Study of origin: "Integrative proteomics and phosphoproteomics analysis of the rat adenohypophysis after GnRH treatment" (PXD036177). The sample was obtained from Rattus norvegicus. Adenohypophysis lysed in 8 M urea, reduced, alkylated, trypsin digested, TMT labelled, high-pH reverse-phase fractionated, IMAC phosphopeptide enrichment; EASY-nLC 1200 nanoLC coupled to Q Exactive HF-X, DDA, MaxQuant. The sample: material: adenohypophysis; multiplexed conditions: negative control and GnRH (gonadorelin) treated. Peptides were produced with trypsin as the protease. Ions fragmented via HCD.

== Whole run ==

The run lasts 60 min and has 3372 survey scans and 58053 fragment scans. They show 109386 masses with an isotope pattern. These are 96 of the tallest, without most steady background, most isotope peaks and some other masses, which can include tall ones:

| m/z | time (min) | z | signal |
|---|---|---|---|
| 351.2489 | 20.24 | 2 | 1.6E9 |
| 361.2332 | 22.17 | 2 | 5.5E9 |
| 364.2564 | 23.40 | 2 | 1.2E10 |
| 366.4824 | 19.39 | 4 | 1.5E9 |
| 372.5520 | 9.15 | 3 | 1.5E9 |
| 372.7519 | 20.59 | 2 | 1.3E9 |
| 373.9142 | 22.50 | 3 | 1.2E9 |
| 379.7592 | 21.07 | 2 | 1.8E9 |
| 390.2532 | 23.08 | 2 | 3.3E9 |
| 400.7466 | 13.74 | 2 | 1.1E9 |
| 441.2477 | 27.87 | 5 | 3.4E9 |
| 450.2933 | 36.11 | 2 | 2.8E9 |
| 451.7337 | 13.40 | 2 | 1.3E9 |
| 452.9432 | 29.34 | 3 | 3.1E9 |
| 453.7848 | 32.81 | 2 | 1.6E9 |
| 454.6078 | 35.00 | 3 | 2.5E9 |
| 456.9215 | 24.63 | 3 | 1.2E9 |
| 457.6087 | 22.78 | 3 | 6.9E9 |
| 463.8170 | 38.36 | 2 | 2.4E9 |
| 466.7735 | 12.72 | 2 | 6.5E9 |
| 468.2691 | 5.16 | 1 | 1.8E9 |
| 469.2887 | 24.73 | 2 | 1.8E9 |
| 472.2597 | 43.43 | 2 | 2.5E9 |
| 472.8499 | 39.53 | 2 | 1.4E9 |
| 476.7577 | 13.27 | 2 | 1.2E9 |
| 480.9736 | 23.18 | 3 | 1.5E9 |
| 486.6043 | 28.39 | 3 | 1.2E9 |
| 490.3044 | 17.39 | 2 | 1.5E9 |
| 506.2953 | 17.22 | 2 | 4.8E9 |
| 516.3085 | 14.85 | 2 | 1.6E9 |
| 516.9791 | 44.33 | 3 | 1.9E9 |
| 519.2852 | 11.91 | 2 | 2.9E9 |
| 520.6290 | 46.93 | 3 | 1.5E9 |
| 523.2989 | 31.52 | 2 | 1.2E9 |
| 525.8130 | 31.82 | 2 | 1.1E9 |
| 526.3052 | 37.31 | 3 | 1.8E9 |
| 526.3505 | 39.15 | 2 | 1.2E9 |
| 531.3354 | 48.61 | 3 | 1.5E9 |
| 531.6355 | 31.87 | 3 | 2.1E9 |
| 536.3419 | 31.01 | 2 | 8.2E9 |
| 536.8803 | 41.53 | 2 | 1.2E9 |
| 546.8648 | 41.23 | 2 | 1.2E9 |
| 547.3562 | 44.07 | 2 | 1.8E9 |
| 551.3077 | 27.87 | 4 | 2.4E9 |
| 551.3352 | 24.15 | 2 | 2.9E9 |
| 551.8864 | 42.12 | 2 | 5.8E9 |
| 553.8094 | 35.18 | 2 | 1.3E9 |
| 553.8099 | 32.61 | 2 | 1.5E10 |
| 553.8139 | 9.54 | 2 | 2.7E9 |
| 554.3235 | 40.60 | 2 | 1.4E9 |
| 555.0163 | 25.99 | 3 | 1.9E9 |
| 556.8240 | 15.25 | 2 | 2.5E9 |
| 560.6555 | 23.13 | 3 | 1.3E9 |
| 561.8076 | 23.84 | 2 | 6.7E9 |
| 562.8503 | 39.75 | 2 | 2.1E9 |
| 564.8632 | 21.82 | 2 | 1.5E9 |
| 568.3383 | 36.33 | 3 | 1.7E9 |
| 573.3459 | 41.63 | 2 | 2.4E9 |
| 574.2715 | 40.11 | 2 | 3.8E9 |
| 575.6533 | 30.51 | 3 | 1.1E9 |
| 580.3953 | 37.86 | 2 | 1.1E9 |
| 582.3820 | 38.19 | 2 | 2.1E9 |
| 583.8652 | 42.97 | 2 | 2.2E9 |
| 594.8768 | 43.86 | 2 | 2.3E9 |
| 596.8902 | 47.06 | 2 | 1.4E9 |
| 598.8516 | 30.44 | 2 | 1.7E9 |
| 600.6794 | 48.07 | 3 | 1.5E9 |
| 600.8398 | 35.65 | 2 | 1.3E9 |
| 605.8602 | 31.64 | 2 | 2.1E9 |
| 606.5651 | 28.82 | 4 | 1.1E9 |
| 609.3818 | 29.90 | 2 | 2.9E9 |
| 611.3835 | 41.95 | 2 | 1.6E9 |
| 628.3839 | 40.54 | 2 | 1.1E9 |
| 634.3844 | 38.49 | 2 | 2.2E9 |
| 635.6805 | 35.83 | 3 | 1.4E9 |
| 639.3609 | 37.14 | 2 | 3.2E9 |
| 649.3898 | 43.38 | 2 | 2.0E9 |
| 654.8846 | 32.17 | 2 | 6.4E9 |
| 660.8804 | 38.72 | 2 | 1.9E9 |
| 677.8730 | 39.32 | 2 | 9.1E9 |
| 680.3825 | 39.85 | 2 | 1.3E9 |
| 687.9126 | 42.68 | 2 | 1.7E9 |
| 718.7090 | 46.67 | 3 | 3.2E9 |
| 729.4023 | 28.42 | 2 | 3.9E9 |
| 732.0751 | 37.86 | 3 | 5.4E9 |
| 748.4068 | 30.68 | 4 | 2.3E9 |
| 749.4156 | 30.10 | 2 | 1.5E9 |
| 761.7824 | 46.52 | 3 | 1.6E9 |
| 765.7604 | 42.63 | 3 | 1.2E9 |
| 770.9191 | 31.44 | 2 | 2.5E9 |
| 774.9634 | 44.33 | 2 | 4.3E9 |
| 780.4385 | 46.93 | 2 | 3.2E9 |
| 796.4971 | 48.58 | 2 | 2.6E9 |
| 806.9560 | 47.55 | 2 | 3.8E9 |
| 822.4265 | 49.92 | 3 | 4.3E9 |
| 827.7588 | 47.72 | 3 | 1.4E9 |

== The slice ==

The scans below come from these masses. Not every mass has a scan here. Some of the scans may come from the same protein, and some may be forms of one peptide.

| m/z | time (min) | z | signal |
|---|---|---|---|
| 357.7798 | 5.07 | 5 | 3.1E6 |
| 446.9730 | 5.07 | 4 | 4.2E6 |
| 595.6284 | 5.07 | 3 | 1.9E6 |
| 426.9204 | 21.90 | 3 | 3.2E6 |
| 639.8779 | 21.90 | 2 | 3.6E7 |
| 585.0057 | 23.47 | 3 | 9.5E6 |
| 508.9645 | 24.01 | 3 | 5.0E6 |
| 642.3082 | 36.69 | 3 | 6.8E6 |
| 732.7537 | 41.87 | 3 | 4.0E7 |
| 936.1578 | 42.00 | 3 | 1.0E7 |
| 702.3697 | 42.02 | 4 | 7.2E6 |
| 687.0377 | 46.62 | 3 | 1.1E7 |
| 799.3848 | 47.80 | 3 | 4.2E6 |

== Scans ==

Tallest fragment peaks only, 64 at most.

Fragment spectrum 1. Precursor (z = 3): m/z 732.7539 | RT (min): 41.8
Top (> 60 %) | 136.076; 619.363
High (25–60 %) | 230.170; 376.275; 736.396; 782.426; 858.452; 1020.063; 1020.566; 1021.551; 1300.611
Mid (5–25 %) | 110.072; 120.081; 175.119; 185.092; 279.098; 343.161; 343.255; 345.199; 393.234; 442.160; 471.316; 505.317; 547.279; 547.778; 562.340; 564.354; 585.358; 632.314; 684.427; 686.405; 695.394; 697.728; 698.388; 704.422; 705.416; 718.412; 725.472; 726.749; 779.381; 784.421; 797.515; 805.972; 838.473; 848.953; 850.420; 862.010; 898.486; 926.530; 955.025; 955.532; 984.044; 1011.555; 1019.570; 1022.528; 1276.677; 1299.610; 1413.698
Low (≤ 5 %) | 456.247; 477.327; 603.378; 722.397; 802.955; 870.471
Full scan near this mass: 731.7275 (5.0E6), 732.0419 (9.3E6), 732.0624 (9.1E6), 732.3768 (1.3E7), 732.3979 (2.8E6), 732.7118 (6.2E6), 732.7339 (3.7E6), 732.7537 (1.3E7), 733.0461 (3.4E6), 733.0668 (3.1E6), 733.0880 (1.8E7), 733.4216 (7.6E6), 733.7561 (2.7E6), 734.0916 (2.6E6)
Assignments: 136.076 -> immonium Y | 230.170 -> tag ion | 736.396 -> b9++ | 175.119 -> y1 | 725.472 -> y6 | 1011.555 -> b14++ | 955.532 -> b13++ isotope | 898.486 -> b12++ | 926.530 -> y14++ | 726.749 -> prec-H2O+++ | 345.199 -> b1 | 955.025 -> b13++ | 862.010 -> y13++ | 850.420 -> b6 | 120.081 -> immonium F | 632.314 -> b4 | 779.381 -> b5 | 848.953 -> b11++
ID: (tmt)-DETGFATYK(tmt)PQVIIR - confident
Apparently also in the isolation window: (tmt)-IQNTGDYYDLYGGEK(tmt), charge 3, m/z 732.04; its peaks: 376.275 -> y1 | 471.316 -> b2 | 505.317 -> y2 | 562.340 -> y3 | 585.358 -> b3 | 619.363 -> y4 | 686.405 -> b4 | 782.426 -> y5 | 858.452 -> b6 | 1299.610 -> b9

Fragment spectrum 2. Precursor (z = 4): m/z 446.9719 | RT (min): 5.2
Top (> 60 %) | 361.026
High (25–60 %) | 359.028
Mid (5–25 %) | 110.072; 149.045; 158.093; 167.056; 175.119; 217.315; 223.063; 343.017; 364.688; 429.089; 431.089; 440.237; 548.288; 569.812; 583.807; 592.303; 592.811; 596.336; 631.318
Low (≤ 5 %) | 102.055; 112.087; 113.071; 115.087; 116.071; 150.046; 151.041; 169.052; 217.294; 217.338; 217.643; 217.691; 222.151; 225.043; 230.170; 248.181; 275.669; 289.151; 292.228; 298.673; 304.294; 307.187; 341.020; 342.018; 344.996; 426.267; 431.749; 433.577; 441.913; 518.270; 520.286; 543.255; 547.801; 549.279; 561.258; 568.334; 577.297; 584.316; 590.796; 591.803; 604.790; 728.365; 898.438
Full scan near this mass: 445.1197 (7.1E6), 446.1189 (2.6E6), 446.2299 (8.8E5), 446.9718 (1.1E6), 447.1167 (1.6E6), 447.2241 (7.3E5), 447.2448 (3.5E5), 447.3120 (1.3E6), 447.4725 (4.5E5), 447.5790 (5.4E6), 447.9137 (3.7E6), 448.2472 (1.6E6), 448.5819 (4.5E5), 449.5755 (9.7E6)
Assignments: 175.119 -> y1 | 110.072 -> immonium H | 440.237 -> y4 | 158.093 -> y1-NH3 | 112.087 -> immonium R-NH3 | 230.170 -> tag ion | 289.151 -> y5++ | 431.749 -> b3++ | 604.790 -> b6++ | 577.297 -> y5 | 102.055 -> immonium E
ID: (tmt)-K(tmt)C(cam)DGC(cam)EHGHAR - fairly confident

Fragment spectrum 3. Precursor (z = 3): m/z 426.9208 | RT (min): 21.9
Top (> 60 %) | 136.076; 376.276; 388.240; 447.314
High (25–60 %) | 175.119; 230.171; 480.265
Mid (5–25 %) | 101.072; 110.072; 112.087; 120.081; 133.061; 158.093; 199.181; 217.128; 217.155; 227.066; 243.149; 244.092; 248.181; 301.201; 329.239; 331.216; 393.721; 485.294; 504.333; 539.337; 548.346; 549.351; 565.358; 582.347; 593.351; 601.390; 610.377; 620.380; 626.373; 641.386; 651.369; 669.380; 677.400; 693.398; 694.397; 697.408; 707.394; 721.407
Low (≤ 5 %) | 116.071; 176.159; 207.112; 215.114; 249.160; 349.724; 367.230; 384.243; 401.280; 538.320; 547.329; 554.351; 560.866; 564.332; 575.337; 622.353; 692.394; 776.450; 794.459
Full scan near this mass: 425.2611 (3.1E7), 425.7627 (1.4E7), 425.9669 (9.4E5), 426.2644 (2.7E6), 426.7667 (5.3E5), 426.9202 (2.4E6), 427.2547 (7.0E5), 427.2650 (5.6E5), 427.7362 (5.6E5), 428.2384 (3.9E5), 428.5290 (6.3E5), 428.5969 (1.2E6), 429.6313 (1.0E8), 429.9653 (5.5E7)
Assignments: 388.240 -> b2 | 136.076 -> immonium Y | 376.276 -> y1 | 447.314 -> y2 | 230.171 -> tag ion | 669.380 -> b5 | 651.369 -> b5-H2O | 610.377 -> y3 | 697.408 -> y4 | 593.351 -> y3-NH3 | 582.347 -> b4 | 641.386 -> a5 | 485.294 -> b3 | 331.216 -> b1 | 564.332 -> b4-H2O | 554.351 -> a4 | 776.450 -> y5-H2O | 794.459 -> y5
ID: (tmt)-TGPPSYAK(tmt) - confident

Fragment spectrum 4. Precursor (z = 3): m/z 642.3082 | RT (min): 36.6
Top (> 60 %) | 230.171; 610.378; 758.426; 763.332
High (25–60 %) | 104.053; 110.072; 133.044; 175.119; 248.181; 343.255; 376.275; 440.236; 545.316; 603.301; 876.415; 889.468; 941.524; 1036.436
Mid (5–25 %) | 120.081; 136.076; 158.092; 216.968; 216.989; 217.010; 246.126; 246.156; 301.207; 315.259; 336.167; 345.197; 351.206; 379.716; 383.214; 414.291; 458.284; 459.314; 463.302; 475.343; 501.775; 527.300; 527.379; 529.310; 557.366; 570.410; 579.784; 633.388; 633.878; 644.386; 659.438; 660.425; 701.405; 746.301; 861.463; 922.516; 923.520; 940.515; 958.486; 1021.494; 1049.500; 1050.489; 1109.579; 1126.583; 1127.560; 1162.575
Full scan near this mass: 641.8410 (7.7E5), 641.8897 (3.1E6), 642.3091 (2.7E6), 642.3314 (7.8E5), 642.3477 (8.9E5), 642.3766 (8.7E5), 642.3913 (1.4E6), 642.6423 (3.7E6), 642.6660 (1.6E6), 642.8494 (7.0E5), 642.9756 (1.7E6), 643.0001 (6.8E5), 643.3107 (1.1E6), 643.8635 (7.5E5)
Assignments: 763.332 -> y6 | 758.426 -> b6 | 230.171 -> tag ion | 133.044 -> immonium C(cam) | 104.053 -> immonium M | 110.072 -> immonium H | 175.119 -> y1 | 603.301 -> y5 | 889.468 -> b7 | 545.316 -> b3 | 1036.436 -> y8 | 440.236 -> y4 | 876.415 -> y7 | 136.076 -> immonium Y | 644.386 -> b4 | 701.405 -> b5 | 1049.500 -> b8 | 345.197 -> b1 | 458.284 -> b2 | 527.300 -> b3-H2O | 246.156 -> y2 | 383.214 -> y3 | 746.301 -> y6-NH3 | 158.092 -> y1-NH3 | 1162.575 -> b9
ID: (tmt)-DISVGGMC(cam)IC(cam)YGHAR - confident

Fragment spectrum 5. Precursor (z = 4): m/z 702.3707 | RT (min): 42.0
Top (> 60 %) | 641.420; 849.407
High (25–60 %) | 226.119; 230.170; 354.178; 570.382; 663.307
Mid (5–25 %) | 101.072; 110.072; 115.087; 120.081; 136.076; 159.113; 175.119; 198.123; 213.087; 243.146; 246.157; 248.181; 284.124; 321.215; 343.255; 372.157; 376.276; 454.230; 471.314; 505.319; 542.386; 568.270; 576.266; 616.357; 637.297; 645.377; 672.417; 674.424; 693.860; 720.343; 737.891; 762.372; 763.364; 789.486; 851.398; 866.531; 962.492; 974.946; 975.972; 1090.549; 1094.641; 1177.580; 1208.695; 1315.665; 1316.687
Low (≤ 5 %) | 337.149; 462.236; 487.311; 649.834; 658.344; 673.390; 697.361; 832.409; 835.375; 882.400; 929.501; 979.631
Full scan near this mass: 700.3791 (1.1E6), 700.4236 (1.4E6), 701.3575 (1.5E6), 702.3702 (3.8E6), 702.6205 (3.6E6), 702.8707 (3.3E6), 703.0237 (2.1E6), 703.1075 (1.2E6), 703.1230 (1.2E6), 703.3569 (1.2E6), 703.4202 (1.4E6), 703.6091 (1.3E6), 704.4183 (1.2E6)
Assignments: 641.420 -> b4 | 849.407 -> y8 | 226.119 -> internal-PQ | 663.307 -> y6 | 570.382 -> b3 | 354.178 -> internal-PQQ | 230.170 -> tag ion | 866.531 -> b6 | 962.492 -> y9 | 471.314 -> b2 | 762.372 -> y7 | 175.119 -> y1 | 454.230 -> internal-PQLD | 693.860 -> y13++ | 101.072 -> immonium Q | 284.124 -> internal-PDA | 1090.549 -> y10 | 343.255 -> b1 | 1208.695 -> b9 | 1315.665 -> y12 | 213.087 -> internal-PD | 246.157 -> y2 | 1094.641 -> b8 | 568.270 -> internal-PQLDN | 198.123 -> internal-PQ-CO | 542.386 -> a3 | 637.297 -> internal-PDAPQQ | 462.236 -> y4
ID: (tmt)-IQVAPQLDNPDAPQQISVSNSEAR - confident

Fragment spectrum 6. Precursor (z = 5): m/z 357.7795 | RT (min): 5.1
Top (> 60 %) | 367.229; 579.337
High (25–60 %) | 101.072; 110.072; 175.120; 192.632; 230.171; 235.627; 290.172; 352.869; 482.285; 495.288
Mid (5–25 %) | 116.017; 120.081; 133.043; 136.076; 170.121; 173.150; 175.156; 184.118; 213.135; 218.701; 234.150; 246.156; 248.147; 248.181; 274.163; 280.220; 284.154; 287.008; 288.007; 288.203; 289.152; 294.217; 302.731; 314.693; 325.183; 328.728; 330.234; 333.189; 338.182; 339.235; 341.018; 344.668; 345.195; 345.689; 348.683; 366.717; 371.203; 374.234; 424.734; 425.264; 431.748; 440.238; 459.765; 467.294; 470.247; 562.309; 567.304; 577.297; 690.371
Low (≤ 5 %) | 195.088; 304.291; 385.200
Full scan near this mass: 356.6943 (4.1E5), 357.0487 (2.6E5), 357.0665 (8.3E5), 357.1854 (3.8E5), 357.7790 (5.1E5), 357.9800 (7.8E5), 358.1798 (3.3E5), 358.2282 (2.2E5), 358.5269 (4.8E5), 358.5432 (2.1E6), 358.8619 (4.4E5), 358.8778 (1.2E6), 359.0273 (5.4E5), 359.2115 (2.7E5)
The same neutral mass as scan 2, in a different charge state and at about the same time. The peaks in common include scan 2's b3++, y1, y4, y5 and y5++.
Assignments: 110.072 -> immonium H | 175.120 -> y1 | 230.171 -> tag ion | 440.238 -> y4 | 294.217 -> b1++ | 289.152 -> y5++ | 431.748 -> b3++ | 133.043 -> immonium C(cam) | 246.156 -> y2 | 374.234 -> b2++ | 577.297 -> y5 | 344.668 -> y6-H2O++
ID: (tmt)-K(tmt)C(cam)DGC(cam)EHGHAR - confident

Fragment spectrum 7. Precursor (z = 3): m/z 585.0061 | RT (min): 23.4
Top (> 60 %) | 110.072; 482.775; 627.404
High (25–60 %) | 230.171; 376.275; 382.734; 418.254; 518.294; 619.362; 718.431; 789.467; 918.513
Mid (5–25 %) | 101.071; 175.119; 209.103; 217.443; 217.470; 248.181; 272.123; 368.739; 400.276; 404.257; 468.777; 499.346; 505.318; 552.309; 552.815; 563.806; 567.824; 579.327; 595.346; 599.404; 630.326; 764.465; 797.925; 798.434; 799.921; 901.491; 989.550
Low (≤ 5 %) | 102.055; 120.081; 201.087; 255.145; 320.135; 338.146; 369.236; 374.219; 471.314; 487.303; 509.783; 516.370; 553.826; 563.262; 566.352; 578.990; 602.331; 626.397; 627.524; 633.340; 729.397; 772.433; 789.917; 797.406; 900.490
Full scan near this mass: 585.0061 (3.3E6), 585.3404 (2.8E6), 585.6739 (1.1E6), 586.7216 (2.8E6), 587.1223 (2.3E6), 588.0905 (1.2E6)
Assignments: 110.072 -> immonium H | 627.404 -> b4 | 482.775 -> b7++ | 382.734 -> b5++ | 619.362 -> y3 | 518.294 -> b8++ | 418.254 -> b6++ | 789.467 -> y5 | 918.513 -> y6 | 718.431 -> y4 | 376.275 -> y1 | 230.171 -> tag ion | 499.346 -> b3 | 989.550 -> y7 | 505.318 -> y2 | 400.276 -> b2 | 567.824 -> b9++ | 764.465 -> b5 | 101.071 -> immonium Q | 901.491 -> y6-NH3 | 579.327 -> prec-NH3+++ | 272.123 -> internal-AEA | 563.806 -> y8++ | 209.103 -> internal-HA | 900.490 -> y6-H2O | 487.303 -> y2-H2O | 338.146 -> internal-HAE | 201.087 -> internal-AE | 320.135 -> internal-HAE-H2O | 374.219 -> b5-NH3++ | 102.055 -> immonium E | 509.783 -> b8-NH3++ | 772.433 -> y5-NH3 | 602.331 -> y3-NH3
ID: (tmt)-GLVQHAEAVNEK(tmt) - confident

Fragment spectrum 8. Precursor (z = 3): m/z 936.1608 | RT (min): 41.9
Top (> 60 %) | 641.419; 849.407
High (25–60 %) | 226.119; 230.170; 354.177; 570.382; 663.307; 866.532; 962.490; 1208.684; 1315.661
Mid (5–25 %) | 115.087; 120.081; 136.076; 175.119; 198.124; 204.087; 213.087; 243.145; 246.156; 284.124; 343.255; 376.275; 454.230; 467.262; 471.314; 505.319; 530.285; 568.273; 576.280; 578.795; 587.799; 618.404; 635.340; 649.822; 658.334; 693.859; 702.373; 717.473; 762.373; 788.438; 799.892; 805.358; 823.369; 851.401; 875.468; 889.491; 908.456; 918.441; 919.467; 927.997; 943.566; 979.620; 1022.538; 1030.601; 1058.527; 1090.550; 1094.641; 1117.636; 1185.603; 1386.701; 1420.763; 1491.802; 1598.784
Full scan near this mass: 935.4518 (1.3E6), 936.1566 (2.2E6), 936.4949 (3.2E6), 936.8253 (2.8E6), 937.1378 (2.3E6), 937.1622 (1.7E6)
Same neutral mass as scan 5, at another charge and at about the same time. Recurring here: scan 5's y2, y6, y7, y8, y9, y10, y12 and y13++.
Assignments: 641.419 -> b4 | 849.407 -> y8 | 1315.661 -> y12 | 226.119 -> internal-PQ | 663.307 -> y6 | 1208.684 -> b9 | 230.170 -> tag ion | 354.177 -> internal-PQQ | 866.532 -> b6 | 570.382 -> b3 | 962.490 -> y9 | 658.334 -> y12++ | 1094.641 -> b8 | 1491.802 -> b12 | 1090.550 -> y10 | 284.124 -> internal-PDA | 213.087 -> internal-PD | 454.230 -> internal-PQLD | 762.373 -> y7 | 1386.701 -> y13 | 1420.763 -> b11 | 467.262 -> internal-PQQI | 979.620 -> b7 | 471.314 -> b2 | 246.156 -> y2 | 568.273 -> internal-PQLDN | 799.892 -> y15++ | 693.859 -> y13++ | 1598.784 -> y15 | 175.119 -> y1 | 576.280 -> y5 | 649.822 -> y12-NH3++ | 198.124 -> internal-PQ-CO | 343.255 -> b1
ID: (tmt)-IQVAPQLDNPDAPQQISVSNSEAR - confident

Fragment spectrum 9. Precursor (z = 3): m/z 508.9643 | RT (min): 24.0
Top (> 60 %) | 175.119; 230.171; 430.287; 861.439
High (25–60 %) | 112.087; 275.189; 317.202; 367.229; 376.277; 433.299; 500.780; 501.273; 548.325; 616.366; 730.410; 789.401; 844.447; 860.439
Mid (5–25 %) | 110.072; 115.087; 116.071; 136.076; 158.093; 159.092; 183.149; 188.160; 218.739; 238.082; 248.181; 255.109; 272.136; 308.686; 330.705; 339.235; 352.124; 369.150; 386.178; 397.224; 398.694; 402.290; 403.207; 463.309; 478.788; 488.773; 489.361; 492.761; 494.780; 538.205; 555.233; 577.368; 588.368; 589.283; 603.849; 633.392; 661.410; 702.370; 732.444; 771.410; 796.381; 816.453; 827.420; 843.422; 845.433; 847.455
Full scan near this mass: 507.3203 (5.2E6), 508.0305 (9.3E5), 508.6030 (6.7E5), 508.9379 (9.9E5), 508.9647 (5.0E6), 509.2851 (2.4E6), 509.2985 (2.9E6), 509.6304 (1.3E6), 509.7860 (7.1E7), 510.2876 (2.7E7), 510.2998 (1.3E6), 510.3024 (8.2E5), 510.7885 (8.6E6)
Assignments: 230.171 -> tag ion | 548.325 -> y3 | 367.229 -> b1 | 433.299 -> y2 | 376.277 -> y1 | 661.410 -> y4 | 110.072 -> immonium H | 577.368 -> b3 | 397.224 -> b5++ | 847.455 -> b6-NH3 | 732.444 -> y5 | 330.705 -> b4-H2O++ | 339.235 -> a1
ID: (tmt)-HPITN(deam)AIDGK(tmt) - fairly confident

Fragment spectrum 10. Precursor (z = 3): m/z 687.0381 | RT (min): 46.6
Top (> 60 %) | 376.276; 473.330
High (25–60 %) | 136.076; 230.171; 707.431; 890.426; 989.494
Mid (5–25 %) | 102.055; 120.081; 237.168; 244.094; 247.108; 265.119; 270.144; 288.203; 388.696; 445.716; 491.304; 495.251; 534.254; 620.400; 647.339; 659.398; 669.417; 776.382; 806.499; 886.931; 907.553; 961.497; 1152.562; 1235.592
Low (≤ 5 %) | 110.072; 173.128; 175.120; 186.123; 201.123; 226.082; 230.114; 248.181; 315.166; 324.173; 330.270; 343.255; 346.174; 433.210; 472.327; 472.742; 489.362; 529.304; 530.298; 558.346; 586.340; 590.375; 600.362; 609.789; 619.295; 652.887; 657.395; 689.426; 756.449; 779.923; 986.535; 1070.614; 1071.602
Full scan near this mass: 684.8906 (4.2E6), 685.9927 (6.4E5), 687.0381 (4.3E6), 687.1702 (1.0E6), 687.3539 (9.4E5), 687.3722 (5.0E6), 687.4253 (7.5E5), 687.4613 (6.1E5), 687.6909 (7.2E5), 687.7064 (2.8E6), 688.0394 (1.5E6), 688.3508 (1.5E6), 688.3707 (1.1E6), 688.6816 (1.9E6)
Assignments: 473.330 -> y2 | 376.276 -> y1 | 890.426 -> b6 | 230.171 -> tag ion | 989.494 -> b7 | 136.076 -> immonium Y | 707.431 -> y4 | 776.382 -> b5 | 647.339 -> b4 | 620.400 -> y3 | 120.081 -> immonium F | 806.499 -> y5 | 237.168 -> y2++ | 1152.562 -> b8 | 534.254 -> b3 | 907.553 -> y6 | 102.055 -> immonium E | 1235.592 -> b9-H2O | 244.094 -> internal-EN | 247.108 -> internal-YT-H2O | 961.497 -> a7 | 265.119 -> internal-YT | 173.128 -> internal-SL-CO | 226.082 -> internal-EN-H2O | 201.123 -> internal-SL | 689.426 -> y4-H2O | 1070.614 -> y7
ID: (tmt)-GC(cam)SLENVYTVSFPK(tmt) - confident

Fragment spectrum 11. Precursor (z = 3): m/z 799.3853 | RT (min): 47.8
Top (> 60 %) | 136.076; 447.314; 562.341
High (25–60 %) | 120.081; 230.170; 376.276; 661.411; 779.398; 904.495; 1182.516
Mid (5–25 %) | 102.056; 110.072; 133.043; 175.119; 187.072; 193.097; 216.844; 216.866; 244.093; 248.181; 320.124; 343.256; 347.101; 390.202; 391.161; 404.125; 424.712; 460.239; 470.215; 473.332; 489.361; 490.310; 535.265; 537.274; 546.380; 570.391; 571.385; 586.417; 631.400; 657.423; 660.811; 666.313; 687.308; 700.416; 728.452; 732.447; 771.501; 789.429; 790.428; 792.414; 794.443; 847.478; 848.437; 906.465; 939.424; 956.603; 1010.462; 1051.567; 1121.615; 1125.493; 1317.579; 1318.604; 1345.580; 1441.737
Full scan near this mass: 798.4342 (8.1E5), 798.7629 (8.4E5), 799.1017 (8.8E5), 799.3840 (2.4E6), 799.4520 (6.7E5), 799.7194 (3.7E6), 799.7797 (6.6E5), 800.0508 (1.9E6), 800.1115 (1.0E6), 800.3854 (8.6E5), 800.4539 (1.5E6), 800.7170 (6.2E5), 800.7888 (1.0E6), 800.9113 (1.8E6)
Assignments: 136.076 -> immonium Y | 562.341 -> y3 | 447.314 -> y2 | 376.276 -> y1 | 120.081 -> immonium F | 1182.516 -> b8 | 779.398 -> b4 | 904.495 -> y7 | 661.411 -> y4 | 230.170 -> tag ion | 939.424 -> b5 | 1345.580 -> b9 | 666.313 -> b3 | 732.447 -> y5 | 1125.493 -> b7 | 320.124 -> internal-FGD | 1051.567 -> y8 | 244.093 -> internal-ADG | 133.043 -> immonium C(cam) | 1010.462 -> b6 | 847.478 -> y6 | 391.161 -> internal-FGDA | 1317.579 -> a9 | 347.101 -> internal-C(cam)AD | 102.056 -> immonium E | 404.125 -> internal-C(cam)ADG | 187.072 -> internal-AD | 537.274 -> b2
ID: (tmt)-FC(cam)ELC(cam)ADGYFGDAVDAK(tmt) - confident

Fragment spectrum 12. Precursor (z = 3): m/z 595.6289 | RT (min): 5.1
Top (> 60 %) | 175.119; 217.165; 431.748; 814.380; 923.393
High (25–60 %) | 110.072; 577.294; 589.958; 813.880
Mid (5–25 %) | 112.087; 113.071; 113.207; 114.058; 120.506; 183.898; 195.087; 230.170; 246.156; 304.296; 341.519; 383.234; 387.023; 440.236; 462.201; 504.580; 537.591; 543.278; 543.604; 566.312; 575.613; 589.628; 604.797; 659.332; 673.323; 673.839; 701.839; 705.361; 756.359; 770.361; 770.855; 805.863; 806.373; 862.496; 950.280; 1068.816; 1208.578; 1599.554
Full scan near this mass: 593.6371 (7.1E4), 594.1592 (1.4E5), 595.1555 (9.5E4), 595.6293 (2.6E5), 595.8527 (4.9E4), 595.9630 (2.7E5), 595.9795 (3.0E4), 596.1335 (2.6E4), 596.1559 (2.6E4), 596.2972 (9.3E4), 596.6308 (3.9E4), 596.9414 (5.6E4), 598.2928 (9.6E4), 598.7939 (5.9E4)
Same neutral mass as scan 6, at another charge and at about the same time. The peaks in common include scan 6's b3++, y1, y2, y4 and y5.
Assignments: 431.748 -> b3++ | 175.119 -> y1 | 923.393 -> y8 | 577.294 -> y5 | 589.958 -> prec-NH3+++ | 110.072 -> immonium H | 604.797 -> b6++ | 589.628 -> prec-H2O+++ | 701.839 -> b8++ | 230.170 -> tag ion | 246.156 -> y2 | 673.323 -> b7++ | 440.236 -> y4 | 770.855 -> b9++ isotope | 195.087 -> internal-HG | 462.201 -> y8++ | 770.361 -> b9++ | 1208.578 -> b6 | 112.087 -> immonium R-NH3 | 862.496 -> b3
ID: (tmt)-K(tmt)C(cam)DGC(cam)EHGHAR - confident

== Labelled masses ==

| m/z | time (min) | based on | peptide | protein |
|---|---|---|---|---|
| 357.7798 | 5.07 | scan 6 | (tmt)-K(tmt)C(cam)DGC(cam)EHGHAR | Lama2 |
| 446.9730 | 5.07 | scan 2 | (tmt)-K(tmt)C(cam)DGC(cam)EHGHAR | Lama2 |
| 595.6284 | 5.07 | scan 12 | (tmt)-K(tmt)C(cam)DGC(cam)EHGHAR | Lama2 |
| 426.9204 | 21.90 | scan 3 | (tmt)-TGPPSYAK(tmt) | Lama2 |
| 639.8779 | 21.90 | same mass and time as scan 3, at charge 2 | (tmt)-TGPPSYAK(tmt) | Lama2 |
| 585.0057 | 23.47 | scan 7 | (tmt)-GLVQHAEAVNEK(tmt) | Lama2 |
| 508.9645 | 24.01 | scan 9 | (tmt)-HPITN(deam)AIDGK(tmt) | Lama2 |
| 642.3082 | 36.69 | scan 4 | (tmt)-DISVGGMC(cam)IC(cam)YGHAR | Lama2 |
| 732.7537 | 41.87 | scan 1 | (tmt)-DETGFATYK(tmt)PQVIIR | Lama2 |
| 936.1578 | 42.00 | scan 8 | (tmt)-IQVAPQLDNPDAPQQISVSNSEAR | Lama2 |
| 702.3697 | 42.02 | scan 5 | (tmt)-IQVAPQLDNPDAPQQISVSNSEAR | Lama2 |
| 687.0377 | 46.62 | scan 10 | (tmt)-GC(cam)SLENVYTVSFPK(tmt) | Lama2 |
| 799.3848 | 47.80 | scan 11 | (tmt)-FC(cam)ELC(cam)ADGYFGDAVDAK(tmt) | Lama2 |

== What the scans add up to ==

- Scans 1, 2, 3, 4, 5, 6, 7, 8, 9, 10, 11 and 12: 9 peptides of Laminin subunit alpha 2 (Lama2, A0A0G2JWX2). These scans cover residues 96-105, 185-192, 279-293, 551-574, 914-930, 1280-1294, 1573-1583, 1701-1712 and 2537-2550 of its 3139 residues.